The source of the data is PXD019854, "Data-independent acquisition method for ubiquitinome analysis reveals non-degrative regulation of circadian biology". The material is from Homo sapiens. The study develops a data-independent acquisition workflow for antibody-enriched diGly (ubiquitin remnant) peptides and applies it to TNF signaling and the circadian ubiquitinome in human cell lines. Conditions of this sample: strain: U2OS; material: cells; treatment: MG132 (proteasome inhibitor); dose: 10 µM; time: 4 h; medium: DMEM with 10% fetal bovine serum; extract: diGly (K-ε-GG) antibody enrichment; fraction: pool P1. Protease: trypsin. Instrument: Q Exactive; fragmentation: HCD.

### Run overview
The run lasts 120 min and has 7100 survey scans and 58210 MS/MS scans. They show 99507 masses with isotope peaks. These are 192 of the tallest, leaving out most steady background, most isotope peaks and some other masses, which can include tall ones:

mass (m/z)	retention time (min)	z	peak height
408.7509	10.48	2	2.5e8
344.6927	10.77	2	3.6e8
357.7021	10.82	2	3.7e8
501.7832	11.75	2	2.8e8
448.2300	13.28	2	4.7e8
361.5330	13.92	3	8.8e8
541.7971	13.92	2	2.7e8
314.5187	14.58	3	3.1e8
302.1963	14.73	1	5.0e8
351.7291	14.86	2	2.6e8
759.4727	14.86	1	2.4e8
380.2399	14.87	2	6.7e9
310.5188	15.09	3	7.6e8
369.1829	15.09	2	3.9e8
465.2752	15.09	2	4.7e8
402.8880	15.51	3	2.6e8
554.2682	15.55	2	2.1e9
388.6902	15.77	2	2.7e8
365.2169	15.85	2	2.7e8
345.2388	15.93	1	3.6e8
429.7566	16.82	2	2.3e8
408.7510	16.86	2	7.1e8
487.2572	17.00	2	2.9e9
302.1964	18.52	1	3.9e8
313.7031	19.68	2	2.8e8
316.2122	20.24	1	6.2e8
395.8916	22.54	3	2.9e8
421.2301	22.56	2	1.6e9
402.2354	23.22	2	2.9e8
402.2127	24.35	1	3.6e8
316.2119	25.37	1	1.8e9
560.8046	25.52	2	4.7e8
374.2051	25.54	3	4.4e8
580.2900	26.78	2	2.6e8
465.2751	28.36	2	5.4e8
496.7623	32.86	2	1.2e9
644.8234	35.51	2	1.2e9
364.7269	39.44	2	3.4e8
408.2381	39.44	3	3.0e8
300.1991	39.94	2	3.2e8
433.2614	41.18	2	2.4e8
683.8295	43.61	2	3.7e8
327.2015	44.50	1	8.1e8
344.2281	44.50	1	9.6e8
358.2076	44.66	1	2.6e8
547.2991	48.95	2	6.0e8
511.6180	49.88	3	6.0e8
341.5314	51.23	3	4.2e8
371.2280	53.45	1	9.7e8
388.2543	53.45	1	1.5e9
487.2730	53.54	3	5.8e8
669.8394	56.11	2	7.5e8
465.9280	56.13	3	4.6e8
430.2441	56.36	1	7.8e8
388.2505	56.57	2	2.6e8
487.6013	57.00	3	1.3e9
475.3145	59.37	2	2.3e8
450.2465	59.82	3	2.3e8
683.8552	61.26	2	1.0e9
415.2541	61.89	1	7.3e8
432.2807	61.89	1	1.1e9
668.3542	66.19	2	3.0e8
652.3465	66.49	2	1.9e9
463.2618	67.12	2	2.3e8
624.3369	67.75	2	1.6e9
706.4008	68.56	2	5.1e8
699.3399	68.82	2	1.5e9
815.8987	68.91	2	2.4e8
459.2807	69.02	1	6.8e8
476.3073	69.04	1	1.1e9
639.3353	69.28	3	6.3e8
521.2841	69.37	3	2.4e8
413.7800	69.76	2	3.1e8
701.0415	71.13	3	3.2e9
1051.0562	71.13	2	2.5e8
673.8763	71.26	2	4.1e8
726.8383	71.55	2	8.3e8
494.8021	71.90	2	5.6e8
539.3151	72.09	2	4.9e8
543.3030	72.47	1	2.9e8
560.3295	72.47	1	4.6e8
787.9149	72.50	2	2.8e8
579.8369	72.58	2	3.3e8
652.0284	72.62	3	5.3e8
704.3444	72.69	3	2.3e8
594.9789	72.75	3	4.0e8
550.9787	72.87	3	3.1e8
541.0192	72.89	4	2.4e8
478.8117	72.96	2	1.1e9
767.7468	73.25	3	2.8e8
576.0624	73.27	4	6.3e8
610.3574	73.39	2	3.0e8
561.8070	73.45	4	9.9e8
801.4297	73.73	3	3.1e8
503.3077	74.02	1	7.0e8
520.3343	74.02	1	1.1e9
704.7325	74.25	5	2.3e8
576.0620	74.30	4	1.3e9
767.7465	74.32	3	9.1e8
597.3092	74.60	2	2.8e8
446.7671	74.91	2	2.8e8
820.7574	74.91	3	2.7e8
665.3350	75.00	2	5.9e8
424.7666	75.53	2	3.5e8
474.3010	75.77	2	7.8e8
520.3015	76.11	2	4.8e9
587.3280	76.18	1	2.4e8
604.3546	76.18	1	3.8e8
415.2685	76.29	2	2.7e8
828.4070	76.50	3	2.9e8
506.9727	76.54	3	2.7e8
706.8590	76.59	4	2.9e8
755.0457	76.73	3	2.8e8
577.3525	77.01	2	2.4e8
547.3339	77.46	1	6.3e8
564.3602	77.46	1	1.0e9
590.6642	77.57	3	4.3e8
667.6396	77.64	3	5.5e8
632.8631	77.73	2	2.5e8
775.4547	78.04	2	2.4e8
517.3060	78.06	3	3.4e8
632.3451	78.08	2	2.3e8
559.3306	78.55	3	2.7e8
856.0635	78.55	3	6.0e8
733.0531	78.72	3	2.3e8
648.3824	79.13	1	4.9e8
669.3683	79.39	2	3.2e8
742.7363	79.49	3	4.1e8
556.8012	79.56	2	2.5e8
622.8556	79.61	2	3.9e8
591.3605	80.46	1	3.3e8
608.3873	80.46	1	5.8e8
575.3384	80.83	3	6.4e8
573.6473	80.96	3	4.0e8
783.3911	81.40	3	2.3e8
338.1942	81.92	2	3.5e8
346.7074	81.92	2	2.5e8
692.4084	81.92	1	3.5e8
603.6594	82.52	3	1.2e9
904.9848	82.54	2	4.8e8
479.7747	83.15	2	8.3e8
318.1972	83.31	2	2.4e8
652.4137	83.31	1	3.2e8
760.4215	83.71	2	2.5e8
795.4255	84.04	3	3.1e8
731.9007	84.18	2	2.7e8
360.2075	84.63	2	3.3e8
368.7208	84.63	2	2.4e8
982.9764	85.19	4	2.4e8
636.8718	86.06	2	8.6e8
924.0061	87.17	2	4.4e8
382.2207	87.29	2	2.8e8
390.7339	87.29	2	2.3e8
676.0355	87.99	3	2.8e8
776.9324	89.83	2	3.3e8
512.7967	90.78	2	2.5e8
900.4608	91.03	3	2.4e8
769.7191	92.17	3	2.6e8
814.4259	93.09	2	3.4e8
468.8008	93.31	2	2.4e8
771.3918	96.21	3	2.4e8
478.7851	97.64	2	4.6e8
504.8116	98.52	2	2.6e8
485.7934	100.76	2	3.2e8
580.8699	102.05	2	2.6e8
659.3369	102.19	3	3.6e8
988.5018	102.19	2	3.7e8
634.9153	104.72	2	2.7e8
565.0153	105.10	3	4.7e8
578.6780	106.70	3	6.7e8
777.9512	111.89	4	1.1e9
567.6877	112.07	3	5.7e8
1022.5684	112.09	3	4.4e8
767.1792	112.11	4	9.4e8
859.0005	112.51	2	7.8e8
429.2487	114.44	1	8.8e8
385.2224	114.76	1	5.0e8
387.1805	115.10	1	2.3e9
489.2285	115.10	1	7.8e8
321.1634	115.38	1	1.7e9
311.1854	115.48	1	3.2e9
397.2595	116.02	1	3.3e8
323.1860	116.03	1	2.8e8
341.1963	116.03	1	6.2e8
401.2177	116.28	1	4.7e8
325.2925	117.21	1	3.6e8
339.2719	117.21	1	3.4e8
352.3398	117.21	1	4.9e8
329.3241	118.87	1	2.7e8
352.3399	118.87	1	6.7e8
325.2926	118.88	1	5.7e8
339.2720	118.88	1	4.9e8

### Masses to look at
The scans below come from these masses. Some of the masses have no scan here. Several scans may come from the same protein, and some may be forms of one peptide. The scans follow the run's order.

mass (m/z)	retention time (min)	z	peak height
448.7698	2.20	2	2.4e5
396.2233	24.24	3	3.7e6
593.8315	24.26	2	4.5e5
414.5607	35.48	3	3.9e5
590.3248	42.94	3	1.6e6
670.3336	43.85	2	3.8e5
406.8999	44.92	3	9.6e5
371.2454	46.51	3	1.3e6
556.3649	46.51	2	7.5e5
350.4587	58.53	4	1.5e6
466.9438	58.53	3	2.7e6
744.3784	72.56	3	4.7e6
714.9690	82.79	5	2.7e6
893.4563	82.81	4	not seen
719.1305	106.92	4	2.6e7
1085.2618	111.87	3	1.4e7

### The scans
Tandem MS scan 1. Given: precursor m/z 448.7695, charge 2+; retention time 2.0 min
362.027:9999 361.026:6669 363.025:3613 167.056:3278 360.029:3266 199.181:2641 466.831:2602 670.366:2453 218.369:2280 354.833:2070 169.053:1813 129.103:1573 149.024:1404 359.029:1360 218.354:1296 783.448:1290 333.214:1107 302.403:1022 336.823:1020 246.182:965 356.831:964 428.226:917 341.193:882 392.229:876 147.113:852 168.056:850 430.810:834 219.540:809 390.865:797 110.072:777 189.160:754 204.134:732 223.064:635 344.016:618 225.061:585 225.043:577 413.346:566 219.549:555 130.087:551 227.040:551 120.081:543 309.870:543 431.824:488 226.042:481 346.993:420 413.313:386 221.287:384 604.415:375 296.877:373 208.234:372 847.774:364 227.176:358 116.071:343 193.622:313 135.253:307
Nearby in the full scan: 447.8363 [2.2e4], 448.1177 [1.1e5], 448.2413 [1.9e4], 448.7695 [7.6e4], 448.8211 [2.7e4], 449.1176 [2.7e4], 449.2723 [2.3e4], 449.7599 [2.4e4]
Fragment assignments: 147.113 y_1 +K | 204.134 y_2 +G | 341.193 y_3 +H | 428.226 y_4 +S | 670.366 y_5 +K[GG] | 783.448 y_6 +L | 392.229 y_6^2+ | 227.176 b_2 +IL | 129.103 y_1-H2O | 130.087 y_1-NH3 | 199.181 a_2 | 110.072 imm. H
Putative peptide: ILK[GG]SHGK [high]

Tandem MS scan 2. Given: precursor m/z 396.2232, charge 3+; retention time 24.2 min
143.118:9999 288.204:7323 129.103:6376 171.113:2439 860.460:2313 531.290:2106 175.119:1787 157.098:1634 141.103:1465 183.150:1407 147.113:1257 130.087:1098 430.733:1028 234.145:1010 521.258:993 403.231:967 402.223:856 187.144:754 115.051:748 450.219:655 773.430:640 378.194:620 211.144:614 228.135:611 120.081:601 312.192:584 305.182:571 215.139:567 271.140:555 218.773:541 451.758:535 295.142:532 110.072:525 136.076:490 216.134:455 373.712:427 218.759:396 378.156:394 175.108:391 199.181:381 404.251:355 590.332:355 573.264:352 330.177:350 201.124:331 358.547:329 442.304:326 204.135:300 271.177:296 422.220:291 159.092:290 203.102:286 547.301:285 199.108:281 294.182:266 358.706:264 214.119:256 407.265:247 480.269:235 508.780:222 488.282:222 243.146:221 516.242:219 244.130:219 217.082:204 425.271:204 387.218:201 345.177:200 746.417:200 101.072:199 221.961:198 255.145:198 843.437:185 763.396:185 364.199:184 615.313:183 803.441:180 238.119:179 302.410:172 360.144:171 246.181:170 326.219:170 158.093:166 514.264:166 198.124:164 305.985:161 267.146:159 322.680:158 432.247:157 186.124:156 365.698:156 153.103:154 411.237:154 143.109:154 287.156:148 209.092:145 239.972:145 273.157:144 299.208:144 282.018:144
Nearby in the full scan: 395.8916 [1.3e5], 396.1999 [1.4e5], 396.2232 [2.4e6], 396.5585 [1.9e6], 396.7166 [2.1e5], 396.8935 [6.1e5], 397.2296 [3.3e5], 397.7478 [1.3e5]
Fragment assignments: 175.119 y_1 +R | 288.204 y_2 +I | 403.231 y_3 +D | 531.290 y_4 +Q | 773.430 y_5 +K[GG] | 387.218 y_5^2+ | 860.460 y_6 +S | 430.733 y_6^2+ | 480.269 y_7^2+ +V | 508.780 y_8^2+ +G | 171.113 b_2 +AV | 228.135 b_3 +G | 158.093 y_1-NH3 | 271.177 y_2-NH3 | 514.264 y_4-NH3 | 843.437 y_6-NH3 | 422.220 y_6-NH3^2+ | 153.103 b_2-H2O | 143.118 a_2 | 129.103 internal VG-CO | 157.098 internal VG | 244.130 internal GVS | 330.177 internal SK[GG] | 573.264 internal SK[GG]QD | 101.072 imm. Q
Putative peptide: AVGVSK[GG]QDIR [high]

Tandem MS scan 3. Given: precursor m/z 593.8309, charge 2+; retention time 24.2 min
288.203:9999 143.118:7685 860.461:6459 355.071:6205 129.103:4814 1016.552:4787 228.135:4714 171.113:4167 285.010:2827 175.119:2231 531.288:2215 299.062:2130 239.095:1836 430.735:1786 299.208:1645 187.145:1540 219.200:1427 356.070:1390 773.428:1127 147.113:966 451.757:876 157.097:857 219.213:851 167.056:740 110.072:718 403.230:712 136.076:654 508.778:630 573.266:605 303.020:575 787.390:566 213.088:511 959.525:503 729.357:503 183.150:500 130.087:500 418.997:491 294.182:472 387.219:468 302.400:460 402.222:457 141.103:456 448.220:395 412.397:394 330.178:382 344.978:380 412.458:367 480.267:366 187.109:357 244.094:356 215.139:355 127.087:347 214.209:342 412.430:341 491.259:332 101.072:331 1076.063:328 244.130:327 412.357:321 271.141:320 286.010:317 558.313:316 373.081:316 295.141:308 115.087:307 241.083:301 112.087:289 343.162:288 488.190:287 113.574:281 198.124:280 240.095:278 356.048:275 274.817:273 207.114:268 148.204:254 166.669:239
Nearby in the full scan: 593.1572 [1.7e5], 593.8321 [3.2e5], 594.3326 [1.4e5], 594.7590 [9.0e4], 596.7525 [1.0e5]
Same neutral mass as scan 2, at another charge and at about the same time. Recurring here: that scan's y_3, y_4, y_5, y_5^2+, y_6, y_6^2+, y_7^2+ and y_8^2+.
Fragment assignments: 175.119 y_1 +R | 288.203 y_2 +I | 403.230 y_3 +D | 531.288 y_4 +Q | 773.428 y_5 +K[GG] | 387.219 y_5^2+ | 860.461 y_6 +S | 430.735 y_6^2+ | 959.525 y_7 +V | 480.267 y_7^2+ | 1016.552 y_8 +G | 508.778 y_8^2+ | 558.313 y_9^2+ +V | 171.113 b_2 +AV | 228.135 b_3 +G | 143.118 a_2 | 129.103 internal VG-CO | 157.097 internal VG | 187.109 internal VS | 244.094 internal QD | 244.130 internal GVS | 330.178 internal SK[GG] | 573.266 internal SK[GG]QD | 101.072 imm. Q | 112.087 imm. R-NH3
Putative peptide: AVGVSK[GG]QDIR [high]

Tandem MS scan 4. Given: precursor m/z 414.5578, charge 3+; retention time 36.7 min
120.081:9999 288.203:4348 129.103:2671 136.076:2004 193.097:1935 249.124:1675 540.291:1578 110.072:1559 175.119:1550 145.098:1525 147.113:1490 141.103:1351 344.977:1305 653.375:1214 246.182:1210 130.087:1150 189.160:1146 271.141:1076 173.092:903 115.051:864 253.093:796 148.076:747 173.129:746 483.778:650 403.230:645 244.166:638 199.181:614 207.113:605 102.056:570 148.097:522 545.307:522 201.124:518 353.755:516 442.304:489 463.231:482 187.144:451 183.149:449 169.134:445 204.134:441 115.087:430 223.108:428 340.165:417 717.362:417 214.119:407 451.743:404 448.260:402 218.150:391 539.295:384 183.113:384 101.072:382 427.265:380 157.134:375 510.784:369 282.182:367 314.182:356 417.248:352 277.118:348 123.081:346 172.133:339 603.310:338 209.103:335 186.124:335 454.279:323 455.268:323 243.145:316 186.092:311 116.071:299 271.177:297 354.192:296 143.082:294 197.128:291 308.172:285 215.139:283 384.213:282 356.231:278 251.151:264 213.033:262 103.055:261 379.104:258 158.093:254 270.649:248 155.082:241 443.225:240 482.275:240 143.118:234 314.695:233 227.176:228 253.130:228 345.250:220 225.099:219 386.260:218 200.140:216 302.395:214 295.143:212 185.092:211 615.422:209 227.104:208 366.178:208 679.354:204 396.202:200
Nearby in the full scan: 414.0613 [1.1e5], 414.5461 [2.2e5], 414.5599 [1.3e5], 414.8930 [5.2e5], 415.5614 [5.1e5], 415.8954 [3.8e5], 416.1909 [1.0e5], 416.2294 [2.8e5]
Fragment assignments: -
Putative peptide: no confident match

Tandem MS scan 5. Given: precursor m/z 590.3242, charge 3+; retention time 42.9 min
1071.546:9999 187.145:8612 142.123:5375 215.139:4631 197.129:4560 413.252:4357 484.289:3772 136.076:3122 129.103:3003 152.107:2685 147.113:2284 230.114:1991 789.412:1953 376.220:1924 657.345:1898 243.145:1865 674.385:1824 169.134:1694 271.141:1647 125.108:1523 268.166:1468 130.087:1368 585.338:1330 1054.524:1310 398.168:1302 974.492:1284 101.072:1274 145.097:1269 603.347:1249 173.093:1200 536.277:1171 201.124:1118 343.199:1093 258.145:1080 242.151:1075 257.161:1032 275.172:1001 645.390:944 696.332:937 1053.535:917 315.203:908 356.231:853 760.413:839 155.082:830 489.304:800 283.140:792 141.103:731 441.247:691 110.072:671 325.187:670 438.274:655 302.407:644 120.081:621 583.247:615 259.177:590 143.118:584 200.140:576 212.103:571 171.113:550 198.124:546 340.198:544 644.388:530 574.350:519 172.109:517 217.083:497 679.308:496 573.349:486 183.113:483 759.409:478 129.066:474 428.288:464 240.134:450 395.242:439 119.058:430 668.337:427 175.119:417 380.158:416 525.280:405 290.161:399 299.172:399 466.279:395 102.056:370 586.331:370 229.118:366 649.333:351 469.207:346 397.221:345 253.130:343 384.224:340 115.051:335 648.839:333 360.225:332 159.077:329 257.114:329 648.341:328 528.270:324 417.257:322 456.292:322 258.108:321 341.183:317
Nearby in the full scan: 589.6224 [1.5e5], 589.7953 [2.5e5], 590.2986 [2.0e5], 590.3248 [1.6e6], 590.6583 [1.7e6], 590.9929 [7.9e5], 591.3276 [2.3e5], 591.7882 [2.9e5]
Fragment assignments: 147.113 y_1 +K | 275.172 y_2 +Q | 376.220 y_3 +T | 489.304 y_4 +L | 603.347 y_5 +N | 674.385 y_6 +A | 789.412 y_7 +D | 974.492 y_9 +GQ | 1071.546 y_10 +P | 536.277 y_10^2+ | 657.345 y_11^2+ +K[GG] | 215.139 b_2 +LT | 343.199 b_4 +AG | 129.103 y_1-H2O | 130.087 y_1-NH3 | 257.161 y_2-H2O | 258.145 y_2-NH3 | 585.338 y_5-H2O | 1053.535 y_10-H2O | 1054.524 y_10-NH3 | 648.341 y_11-H2O^2+ | 197.129 b_2-H2O | 268.166 b_3-H2O | 325.187 b_4-H2O | 438.274 b_5-H2O | 187.145 a_2 | 315.203 a_4 | 129.066 internal AG | 143.118 internal GL-CO | 145.097 internal TA-CO | 155.082 internal PG | 171.113 internal GL | 173.093 internal TA | 212.103 internal TQ-H2O | 230.114 internal TQ | 242.151 internal AGL | 283.140 internal PGQ | 299.172 internal ANL | 340.198 internal K[GG]P | 356.231 internal LK[GG] | 397.221 internal K[GG]PG | 398.168 internal PGQD | 413.252 internal GLK[GG] | 469.207 internal PGQDA | 484.289 internal AGLK[GG] | 525.280 internal K[GG]PGQ | 583.247 internal PGQDAN | 101.072 imm. Q | 648.839 y_11-H2O^2+ 13C
Putative peptide: LTAGLK[GG]PGQDANLTQK [high]

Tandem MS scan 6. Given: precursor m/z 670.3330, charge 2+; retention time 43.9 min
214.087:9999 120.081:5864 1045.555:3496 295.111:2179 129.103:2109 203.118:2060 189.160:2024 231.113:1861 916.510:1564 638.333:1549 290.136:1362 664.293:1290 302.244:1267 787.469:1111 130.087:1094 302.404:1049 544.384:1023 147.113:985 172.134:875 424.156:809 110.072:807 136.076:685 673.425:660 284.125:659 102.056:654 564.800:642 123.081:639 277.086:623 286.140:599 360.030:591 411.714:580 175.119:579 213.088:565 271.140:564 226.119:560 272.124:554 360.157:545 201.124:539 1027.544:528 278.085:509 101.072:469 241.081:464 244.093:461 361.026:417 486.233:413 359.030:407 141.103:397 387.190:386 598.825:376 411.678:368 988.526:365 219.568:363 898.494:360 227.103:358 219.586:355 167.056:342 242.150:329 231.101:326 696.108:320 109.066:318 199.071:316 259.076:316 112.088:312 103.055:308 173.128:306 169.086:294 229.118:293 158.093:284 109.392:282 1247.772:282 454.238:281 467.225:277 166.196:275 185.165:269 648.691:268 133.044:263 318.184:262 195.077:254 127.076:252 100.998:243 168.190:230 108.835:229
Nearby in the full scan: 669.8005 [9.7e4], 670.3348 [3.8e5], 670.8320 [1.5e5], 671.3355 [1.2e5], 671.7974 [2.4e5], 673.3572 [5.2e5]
Fragment assignments: 175.119 y_1 +R | 544.384 y_4 +KLK | 673.425 y_5 +E | 787.469 y_6 +N | 916.510 y_7 +E | 1045.555 y_8 +E | 295.111 b_2 +FM[Oxidation] | 424.156 b_3 +E | 158.093 y_1-NH3 | 898.494 y_7-H2O | 1027.544 y_8-H2O | 638.333 prec-CH4SO^2+ | 120.081 imm. F
Putative peptide: FM[Oxidation]EENEKLKR [medium]

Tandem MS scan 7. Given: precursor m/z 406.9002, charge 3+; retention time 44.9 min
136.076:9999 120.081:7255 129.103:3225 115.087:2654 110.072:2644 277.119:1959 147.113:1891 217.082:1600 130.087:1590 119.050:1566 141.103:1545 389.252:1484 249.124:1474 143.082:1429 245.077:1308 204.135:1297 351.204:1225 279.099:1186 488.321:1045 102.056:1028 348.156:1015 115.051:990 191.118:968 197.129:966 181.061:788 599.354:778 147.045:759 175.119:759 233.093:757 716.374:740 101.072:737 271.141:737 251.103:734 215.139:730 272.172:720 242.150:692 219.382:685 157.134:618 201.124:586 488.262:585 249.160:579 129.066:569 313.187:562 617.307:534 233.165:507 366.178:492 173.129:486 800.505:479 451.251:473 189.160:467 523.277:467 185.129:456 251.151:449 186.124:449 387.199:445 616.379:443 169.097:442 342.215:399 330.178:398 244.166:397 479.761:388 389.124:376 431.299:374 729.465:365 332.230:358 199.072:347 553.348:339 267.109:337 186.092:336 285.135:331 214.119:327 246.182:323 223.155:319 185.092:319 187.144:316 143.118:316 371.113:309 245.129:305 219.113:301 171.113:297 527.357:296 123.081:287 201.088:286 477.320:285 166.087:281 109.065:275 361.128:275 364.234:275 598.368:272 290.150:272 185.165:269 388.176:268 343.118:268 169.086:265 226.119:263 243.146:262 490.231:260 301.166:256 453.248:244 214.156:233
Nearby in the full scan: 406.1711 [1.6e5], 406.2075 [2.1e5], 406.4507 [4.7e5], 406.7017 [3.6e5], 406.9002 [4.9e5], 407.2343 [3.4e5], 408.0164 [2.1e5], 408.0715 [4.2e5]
Fragment assignments: 147.113 y_1 +K | 389.252 y_2 +K[GG] | 488.321 y_3 +V | 616.379 y_4 +Q | 729.465 y_5 +L | 800.505 y_6 +A | 143.082 b_2 +AA | 290.150 b_3 +F | 490.231 b_5 +EA | 129.103 y_1-H2O | 130.087 y_1-NH3 | 598.368 y_4-H2O | 599.354 y_4-NH3 | 115.087 a_2 | 313.187 internal ALQ | 348.156 internal AFE | 101.072 imm. Q | 102.056 imm. E | 120.081 imm. F
Putative peptide: AAFEALQVK[GG]K [high]

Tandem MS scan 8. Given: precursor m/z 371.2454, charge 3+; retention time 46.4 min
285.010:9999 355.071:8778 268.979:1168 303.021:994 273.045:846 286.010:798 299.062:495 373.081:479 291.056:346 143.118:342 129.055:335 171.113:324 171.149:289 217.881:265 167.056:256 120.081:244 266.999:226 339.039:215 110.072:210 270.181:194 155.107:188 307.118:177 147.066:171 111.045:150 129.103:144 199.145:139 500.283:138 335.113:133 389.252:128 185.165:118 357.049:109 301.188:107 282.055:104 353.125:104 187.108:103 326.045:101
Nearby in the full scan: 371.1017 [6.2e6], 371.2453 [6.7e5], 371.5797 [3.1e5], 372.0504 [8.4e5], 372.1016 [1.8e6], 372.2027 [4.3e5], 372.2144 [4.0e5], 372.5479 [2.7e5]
Fragment assignments: 389.252 y_2 +K[GG]K | 171.113 b_2 +VA | 270.181 b_3 +V | 129.103 y_1-H2O | 500.283 y_3-NH3 | 143.118 a_2
Putative peptide: VAVVLIQK[GG]K [medium]; alternatively VAVVLIQKK[GG] [very low]
Same sequence; the site is what is uncertain.

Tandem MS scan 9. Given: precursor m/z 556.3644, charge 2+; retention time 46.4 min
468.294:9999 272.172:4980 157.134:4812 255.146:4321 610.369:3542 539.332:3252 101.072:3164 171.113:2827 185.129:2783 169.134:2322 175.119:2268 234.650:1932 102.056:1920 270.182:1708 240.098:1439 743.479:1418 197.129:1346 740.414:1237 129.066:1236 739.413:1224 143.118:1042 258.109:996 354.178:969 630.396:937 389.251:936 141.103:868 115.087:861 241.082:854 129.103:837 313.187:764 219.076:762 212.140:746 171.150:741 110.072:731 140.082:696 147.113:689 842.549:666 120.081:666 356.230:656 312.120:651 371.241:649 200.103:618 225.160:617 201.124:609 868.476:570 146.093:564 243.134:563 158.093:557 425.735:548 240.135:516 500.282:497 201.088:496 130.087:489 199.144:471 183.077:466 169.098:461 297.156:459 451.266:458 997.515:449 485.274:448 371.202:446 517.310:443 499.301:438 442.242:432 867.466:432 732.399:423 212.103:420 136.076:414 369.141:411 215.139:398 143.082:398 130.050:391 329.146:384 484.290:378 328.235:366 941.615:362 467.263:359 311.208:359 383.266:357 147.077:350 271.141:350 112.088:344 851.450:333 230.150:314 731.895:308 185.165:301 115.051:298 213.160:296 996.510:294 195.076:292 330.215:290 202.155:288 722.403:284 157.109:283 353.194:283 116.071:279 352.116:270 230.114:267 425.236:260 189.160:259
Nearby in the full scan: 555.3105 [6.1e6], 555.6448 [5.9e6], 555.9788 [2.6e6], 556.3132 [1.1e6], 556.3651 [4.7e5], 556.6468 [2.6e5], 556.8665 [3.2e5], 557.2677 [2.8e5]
Fragment assignments: 147.113 y_1 +K | 389.251 y_2 +K[GG] | 517.310 y_3 +Q | 630.396 y_4 +I | 743.479 y_5 +L | 842.549 y_6 +V | 941.615 y_7 +V | 171.113 b_2 +VA | 270.182 b_3 +V | 129.103 y_1-H2O | 130.087 y_1-NH3 | 371.241 y_2-H2O | 499.301 y_3-H2O | 500.282 y_3-NH3 | 143.118 a_2 | 101.072 imm. Q
Putative peptide: VAVVLIQK[GG]K [fairly high]

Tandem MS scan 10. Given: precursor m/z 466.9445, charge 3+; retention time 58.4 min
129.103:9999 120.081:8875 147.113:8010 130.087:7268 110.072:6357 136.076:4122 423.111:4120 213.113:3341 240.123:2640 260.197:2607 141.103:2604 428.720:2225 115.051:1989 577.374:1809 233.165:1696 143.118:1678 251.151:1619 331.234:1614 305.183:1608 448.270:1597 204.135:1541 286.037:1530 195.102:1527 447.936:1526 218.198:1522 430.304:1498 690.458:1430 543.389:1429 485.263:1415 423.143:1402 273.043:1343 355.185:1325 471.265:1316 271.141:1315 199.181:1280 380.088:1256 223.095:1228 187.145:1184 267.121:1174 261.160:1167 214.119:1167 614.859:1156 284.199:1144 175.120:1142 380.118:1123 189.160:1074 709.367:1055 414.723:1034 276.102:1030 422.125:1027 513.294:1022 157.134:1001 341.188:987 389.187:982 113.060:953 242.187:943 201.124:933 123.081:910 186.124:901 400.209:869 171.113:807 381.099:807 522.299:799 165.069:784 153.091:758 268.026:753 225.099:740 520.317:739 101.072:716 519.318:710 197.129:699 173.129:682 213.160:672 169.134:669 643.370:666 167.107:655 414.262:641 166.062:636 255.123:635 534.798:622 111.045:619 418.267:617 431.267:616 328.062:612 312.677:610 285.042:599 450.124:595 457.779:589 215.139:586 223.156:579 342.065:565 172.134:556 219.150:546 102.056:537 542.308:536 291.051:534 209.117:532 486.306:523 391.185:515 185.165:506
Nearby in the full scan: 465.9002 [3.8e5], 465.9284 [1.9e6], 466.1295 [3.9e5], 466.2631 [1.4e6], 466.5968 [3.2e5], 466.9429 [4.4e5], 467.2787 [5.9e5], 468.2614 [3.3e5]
Fragment assignments: 147.113 y_1 +K | 260.197 y_2 +L | 331.234 y_3 +A | 430.304 y_4 +V | 543.389 y_5 +I | 690.458 y_6 +F | 414.262 y_7^2+ +H | 457.779 y_8^2+ +S | 522.299 y_9^2+ +E | 643.370 y_10^2+ +K[GG] | 709.367 b_5 | 355.185 b_5^2+ | 428.720 b_6^2+ +F | 534.798 b_8^2+ +IV | 129.103 y_1-H2O | 130.087 y_1-NH3 | 242.187 y_2-H2O | 513.294 y_9-H2O^2+ | 284.199 internal IVA | 431.267 internal FIVA | 102.056 imm. E | 110.072 imm. H | 120.081 imm. F
Putative peptide: LK[GG]ESHFIVALK [high]

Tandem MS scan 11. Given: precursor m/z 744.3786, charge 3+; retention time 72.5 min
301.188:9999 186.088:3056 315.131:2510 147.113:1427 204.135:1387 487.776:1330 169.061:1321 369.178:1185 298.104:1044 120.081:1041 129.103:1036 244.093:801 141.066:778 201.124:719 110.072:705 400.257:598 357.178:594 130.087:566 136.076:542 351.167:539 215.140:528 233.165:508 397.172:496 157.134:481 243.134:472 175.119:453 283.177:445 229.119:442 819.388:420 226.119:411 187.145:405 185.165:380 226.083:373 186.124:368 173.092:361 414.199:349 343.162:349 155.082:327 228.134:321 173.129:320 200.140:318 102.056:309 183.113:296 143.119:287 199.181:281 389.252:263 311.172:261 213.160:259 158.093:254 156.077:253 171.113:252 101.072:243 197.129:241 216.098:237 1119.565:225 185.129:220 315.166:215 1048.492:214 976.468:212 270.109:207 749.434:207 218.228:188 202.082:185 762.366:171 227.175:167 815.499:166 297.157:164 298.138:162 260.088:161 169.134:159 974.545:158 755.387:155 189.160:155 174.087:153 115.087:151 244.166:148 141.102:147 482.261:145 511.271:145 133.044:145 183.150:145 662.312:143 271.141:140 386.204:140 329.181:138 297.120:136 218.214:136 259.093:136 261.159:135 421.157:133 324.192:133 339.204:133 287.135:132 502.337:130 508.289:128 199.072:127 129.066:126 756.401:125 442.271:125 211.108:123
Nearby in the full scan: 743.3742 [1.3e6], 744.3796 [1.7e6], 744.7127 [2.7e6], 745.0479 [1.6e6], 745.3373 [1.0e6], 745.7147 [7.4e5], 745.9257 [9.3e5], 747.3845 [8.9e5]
Fragment assignments: 147.113 y_1 +K | 204.135 y_2 +G | 301.188 y_3 +P | 400.257 y_4 +V | 1119.565 y_9 | 186.088 b_2 +AN | 315.131 b_3 +E | 414.199 b_4 +V | 129.103 y_1-H2O | 130.087 y_1-NH3 | 186.124 y_2-H2O | 283.177 y_3-H2O | 169.061 b_2-NH3 | 297.120 b_3-H2O | 298.104 b_3-NH3 | 397.172 b_4-NH3 | 158.093 a_2 | 287.135 a_3 | 386.204 a_4 | 155.082 internal PG | 169.134 internal VP-CO | 185.165 internal VL-CO | 187.145 internal LT-CO | 197.129 internal VP | 200.140 internal NL-CO | 201.124 internal EV-CO | 211.108 internal EV-H2O | 213.160 internal VL | 215.140 internal LT | 216.098 internal NE-CO | 226.083 internal NE-H2O | 228.134 internal NL | 229.119 internal EV | 243.134 internal LE | 244.093 internal NE | 311.172 internal NLT-H2O | 329.181 internal NLT | 343.162 internal NEV | 357.178 internal LEN | 421.157 internal M[Oxidation]C[Carbamidomethyl]L | 101.072 imm. Q | 102.056 imm. E | 133.044 imm. C(cam)
Putative peptide: ANEVLENLTQGK[GG]M[Oxidation]C[Carbamidomethyl]LVPGK [fairly high]

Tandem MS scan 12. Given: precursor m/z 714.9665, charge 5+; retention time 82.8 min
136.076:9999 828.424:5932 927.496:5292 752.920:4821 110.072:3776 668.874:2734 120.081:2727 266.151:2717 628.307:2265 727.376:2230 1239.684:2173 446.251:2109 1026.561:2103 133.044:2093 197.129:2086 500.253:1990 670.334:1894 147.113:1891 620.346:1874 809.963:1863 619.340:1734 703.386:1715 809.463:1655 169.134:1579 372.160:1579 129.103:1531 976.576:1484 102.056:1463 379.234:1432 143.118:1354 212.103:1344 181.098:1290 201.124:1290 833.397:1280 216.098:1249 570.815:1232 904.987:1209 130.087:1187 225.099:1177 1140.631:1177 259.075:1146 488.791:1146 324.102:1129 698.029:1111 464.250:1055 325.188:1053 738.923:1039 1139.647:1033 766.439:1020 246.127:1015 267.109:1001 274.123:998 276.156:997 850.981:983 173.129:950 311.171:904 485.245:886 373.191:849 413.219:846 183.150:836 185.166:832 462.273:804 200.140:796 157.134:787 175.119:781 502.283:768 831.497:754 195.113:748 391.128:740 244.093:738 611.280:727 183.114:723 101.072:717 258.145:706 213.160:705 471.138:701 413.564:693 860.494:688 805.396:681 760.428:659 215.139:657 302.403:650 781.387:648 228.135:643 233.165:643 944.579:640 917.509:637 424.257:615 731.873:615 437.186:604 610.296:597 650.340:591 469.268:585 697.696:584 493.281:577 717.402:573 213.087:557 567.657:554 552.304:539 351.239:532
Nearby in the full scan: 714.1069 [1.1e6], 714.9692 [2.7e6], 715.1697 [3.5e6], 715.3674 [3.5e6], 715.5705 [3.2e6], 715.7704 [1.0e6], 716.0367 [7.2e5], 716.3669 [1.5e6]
Fragment assignments: 147.113 y_1 +K | 276.156 y_2 +E | 413.219 y_3 +H | 500.253 y_4 +S | 628.307 y_5 +Q | 727.376 y_6 +V | 828.424 y_7 +T | 927.496 y_8 +V | 464.250 y_8^2+ | 1026.561 y_9 +V | 1139.647 y_10 +L | 650.340 y_11^2+ +C[Carbamidomethyl] | 731.873 y_12^2+ +Y | 805.396 y_13^2+ +M[Oxidation] | 197.129 b_2 +VP | 311.171 b_3 +N | 424.257 b_4 +I | 860.494 b_8 | 1239.684 b_11 +LHE | 620.346 b_11^2+ | 668.874 b_12^2+ +P | 446.251 b_12^3+ | 717.402 b_13^2+ +P | 752.920 b_14^2+ +A | 502.283 b_14^3+ | 809.463 b_15^2+ +L | 129.103 y_1-H2O | 130.087 y_1-NH3 | 258.145 y_2-H2O | 610.296 y_5-H2O | 611.280 y_5-NH3 | 493.281 b_5-H2O | 850.981 b_16-H2O^2+ | 169.134 a_2 | 173.129 internal IS-CO | 183.114 internal IS-H2O | 185.166 internal LV-CO | 195.113 internal PP | 200.140 internal NI-CO | 201.124 internal IS | 212.103 internal PN | 213.160 internal LV | 215.139 internal LT | 216.098 internal TN | 225.099 internal SH | 228.135 internal NI | 244.093 internal NE | 246.127 internal C[Carbamidomethyl]L-CO | 266.151 internal PPA | 267.109 internal HE | 274.123 internal C[Carbamidomethyl]L | 324.102 internal YC[Carbamidomethyl] | 325.188 internal PNI | 373.191 internal C[Carbamidomethyl]LV | 379.234 internal PPAL | 391.128 internal NEM[Oxidation] | 437.186 internal YC[Carbamidomethyl]L | 471.138 internal M[Oxidation]YC[Carbamidomethyl] | 101.072 imm. Q | 102.056 imm. E | 110.072 imm. H | 133.044 imm. C(cam) | 136.076 imm. Y | 809.963 b_15^2+ 13C
Putative peptide: VPNISVHLLHEPPALTNEM[Oxidation]YC[Carbamidomethyl]LVVTVQSHEK [high]

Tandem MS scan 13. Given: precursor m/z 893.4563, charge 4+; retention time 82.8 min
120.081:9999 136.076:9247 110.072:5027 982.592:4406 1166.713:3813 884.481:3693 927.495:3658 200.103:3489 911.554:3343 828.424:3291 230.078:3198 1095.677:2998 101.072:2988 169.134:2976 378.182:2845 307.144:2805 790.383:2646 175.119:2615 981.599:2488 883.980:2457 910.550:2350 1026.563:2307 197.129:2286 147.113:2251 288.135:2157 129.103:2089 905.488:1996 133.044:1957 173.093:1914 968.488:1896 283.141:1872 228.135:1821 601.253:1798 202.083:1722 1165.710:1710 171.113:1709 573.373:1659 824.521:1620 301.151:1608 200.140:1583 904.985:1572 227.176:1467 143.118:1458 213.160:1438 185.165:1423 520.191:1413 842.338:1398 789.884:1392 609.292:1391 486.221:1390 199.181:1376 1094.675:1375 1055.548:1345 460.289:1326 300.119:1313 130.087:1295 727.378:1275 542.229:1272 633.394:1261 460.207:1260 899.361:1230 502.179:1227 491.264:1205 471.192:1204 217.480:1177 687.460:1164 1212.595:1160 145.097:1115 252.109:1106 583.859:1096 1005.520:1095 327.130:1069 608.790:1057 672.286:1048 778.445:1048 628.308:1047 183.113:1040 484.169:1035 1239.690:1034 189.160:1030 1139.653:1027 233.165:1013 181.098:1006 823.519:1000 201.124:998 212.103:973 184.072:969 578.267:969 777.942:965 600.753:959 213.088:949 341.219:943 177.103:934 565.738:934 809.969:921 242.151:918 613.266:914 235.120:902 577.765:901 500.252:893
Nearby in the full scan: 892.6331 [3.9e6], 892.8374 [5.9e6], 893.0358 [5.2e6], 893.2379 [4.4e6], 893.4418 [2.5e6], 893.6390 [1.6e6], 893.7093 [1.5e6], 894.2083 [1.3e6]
Same neutral mass as scan 12, in a different charge state and at about the same time. Shared peaks include that scan's y_1, y_4, y_5, y_6, y_7, y_8, y_9 and y_10.
Fragment assignments: 147.113 y_1 +K | 500.252 y_4 +SHE | 628.308 y_5 +Q | 727.378 y_6 +V | 828.424 y_7 +T | 927.495 y_8 +V | 1026.563 y_9 +V | 1139.653 y_10 +L | 197.129 b_2 +VP | 1239.690 b_11 | 129.103 y_1-H2O | 130.087 y_1-NH3 | 169.134 a_2 | 101.072 imm. Q | 110.072 imm. H | 133.044 imm. C(cam) | 136.076 imm. Y
Putative peptide: VPNISVHLLHEPPALTNEM[Oxidation]YC[Carbamidomethyl]LVVTVQSHEK [fairly high]

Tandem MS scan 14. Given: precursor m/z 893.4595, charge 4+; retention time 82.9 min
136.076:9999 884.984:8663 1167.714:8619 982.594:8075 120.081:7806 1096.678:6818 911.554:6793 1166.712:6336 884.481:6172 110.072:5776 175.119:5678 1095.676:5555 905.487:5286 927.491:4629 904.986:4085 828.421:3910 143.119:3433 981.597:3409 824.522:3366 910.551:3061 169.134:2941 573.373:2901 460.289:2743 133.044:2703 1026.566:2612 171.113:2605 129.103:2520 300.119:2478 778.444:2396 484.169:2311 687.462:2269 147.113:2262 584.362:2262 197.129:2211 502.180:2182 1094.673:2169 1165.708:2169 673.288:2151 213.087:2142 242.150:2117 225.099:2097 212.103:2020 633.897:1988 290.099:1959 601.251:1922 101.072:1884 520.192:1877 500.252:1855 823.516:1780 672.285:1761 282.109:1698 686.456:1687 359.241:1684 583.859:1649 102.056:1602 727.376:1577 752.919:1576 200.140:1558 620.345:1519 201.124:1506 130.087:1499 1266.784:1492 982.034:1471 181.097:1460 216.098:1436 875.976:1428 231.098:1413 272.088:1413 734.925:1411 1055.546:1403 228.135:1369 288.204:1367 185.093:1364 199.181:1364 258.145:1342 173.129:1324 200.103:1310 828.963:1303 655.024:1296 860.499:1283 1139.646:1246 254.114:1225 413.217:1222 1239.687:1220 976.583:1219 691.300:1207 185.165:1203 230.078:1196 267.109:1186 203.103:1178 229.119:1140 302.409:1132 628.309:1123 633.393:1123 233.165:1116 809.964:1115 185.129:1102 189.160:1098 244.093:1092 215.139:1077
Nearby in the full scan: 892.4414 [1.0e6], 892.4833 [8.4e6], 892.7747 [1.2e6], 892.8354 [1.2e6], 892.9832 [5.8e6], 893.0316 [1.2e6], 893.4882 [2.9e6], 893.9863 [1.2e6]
The same neutral mass as scan 12, in a different charge state and at about the same time. Shared peaks include that scan's y_3, y_4, y_5, y_6, y_7, y_8, y_9 and y_10.
Fragment assignments: 147.113 y_1 +K | 413.217 y_3 +HE | 500.252 y_4 +S | 628.309 y_5 +Q | 727.376 y_6 +V | 828.421 y_7 +T | 927.491 y_8 +V | 1026.566 y_9 +V | 1139.646 y_10 +L | 197.129 b_2 +VP | 860.499 b_8 | 1239.687 b_11 +LHE | 620.345 b_11^2+ | 752.919 b_14^2+ +PPA | 129.103 y_1-H2O | 130.087 y_1-NH3 | 258.145 y_2-H2O | 169.134 a_2 | 101.072 imm. Q | 102.056 imm. E | 110.072 imm. H | 133.044 imm. C(cam) | 136.076 imm. Y
Putative peptide: VPNISVHLLHEPPALTNEM[Oxidation]YC[Carbamidomethyl]LVVTVQSHEK [fairly high]

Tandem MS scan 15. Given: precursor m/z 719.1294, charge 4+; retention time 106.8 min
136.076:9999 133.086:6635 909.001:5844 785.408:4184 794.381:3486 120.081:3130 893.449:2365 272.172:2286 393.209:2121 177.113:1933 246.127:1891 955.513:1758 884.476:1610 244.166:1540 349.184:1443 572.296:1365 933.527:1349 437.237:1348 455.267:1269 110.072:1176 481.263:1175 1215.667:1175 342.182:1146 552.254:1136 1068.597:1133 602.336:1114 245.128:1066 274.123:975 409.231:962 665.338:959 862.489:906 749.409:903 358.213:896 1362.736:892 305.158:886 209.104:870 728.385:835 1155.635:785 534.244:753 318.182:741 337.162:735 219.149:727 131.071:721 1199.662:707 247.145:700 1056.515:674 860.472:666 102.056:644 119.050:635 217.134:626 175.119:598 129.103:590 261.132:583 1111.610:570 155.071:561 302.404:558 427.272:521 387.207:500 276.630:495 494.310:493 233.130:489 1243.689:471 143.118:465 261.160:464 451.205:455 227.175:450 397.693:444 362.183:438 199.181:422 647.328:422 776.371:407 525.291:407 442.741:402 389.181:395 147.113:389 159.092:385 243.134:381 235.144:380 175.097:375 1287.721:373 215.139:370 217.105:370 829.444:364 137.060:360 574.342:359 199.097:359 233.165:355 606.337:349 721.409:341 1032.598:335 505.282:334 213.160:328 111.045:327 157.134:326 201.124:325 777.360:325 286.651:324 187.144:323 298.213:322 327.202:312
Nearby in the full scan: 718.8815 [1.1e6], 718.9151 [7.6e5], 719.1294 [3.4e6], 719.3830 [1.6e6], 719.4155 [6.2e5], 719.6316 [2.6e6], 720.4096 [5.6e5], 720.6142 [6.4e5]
Fragment assignments: -
Putative peptide: not identified
Seems to contain ions of: AHQNTLEVYPPFLFFLAVGGVYHPR/4 at m/z 718.88, with 175.119 y_1 | 209.104 b_2 | 272.172 y_2 | 337.162 b_3 | 409.231 y_3 | 451.205 b_4 | 552.254 b_5 | 572.296 y_4 | 665.338 b_6 | 728.385 y_6 | 785.408 y_7 | 794.381 b_7 | 884.476 y_8 | 893.449 b_8 | 955.513 y_9 | 1056.515 b_9 | 1068.597 y_10 | 1215.667 y_11 | 1362.736 y_12

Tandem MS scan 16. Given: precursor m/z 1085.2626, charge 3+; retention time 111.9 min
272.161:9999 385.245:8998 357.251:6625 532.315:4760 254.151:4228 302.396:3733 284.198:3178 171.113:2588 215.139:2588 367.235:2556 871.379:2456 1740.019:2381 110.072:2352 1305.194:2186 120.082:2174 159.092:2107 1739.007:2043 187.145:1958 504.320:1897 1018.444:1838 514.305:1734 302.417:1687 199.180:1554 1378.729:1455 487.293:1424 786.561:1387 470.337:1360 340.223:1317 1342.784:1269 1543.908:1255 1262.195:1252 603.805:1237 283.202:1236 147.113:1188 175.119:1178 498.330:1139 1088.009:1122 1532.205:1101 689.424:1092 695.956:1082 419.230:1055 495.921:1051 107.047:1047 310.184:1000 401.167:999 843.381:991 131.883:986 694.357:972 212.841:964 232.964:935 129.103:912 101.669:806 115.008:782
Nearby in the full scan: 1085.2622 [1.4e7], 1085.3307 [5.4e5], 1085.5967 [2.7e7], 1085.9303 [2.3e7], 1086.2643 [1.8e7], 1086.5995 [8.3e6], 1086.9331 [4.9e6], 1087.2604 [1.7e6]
Fragment assignments: 147.113 y_1 +K | 689.424 y_6 | 1342.784 y_12 | 1739.007 y_16 | 1305.194 y_23^2+ | 215.139 b_2 +IT | 272.161 b_3 +G | 385.245 b_4 +L | 498.330 b_5 +L | 129.103 y_1-H2O | 254.151 b_3-H2O | 367.235 b_4-H2O | 187.145 a_2 | 357.251 a_4 | 470.337 a_5 | 171.113 internal GL | 284.198 internal GLL | 401.167 internal PTSD | 110.072 imm. H | 120.082 imm. F | 159.092 imm. W | 1740.019 y_16 13C
Putative peptide: ITGLLFPTSDFWHPVVTPALVC[Carbamidomethyl]LSQLLTK [fairly high]

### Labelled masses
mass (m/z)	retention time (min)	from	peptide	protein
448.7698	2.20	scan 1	ILK[GG]SHGK	BCAP29
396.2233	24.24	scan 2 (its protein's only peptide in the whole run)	AVGVSK[GG]QDIR	MTHFSD (rests on one peptide)
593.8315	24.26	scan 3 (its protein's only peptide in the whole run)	AVGVSK[GG]QDIR	MTHFSD (rests on one peptide)
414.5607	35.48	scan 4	no label	-
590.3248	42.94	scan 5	LTAGLK[GG]PGQDANLTQK	TRAPPC11
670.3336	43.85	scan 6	FM[Oxidation]EENEKLKR (uncertain)	BCAP29, if the peptide is right
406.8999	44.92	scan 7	AAFEALQVK[GG]K	LRSAM1
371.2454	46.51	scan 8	VAVVLIQK[GG]K (site uncertain)	TRAPPC11
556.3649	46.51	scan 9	VAVVLIQK[GG]K	TRAPPC11
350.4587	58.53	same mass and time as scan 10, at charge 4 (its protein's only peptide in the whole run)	LK[GG]ESHFIVALK	AURKC (rests on one peptide)
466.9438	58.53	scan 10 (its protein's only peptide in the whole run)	LK[GG]ESHFIVALK	AURKC (rests on one peptide)
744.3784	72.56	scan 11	ANEVLENLTQGK[GG]M[Oxidation]C[Carbamidomethyl]LVPGK	TRAPPC11
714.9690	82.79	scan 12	VPNISVHLLHEPPALTNEM[Oxidation]YC[Carbamidomethyl]LVVTVQSHEK	TRAPPC11
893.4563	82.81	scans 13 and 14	VPNISVHLLHEPPALTNEM[Oxidation]YC[Carbamidomethyl]LVVTVQSHEK	TRAPPC11
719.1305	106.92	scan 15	no label	-
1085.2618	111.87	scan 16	ITGLLFPTSDFWHPVVTPALVC[Carbamidomethyl]LSQLLTK	NOP14

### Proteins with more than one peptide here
- Scans 5, 8, 9, 11, 12, 13 and 14: 4 peptides of Trafficking protein particle complex subunit 11 (TRAPPC11, Q7Z392). These scans cover residues 135-143, 645-663, 751-781 and 789-804 of its 1133 residues.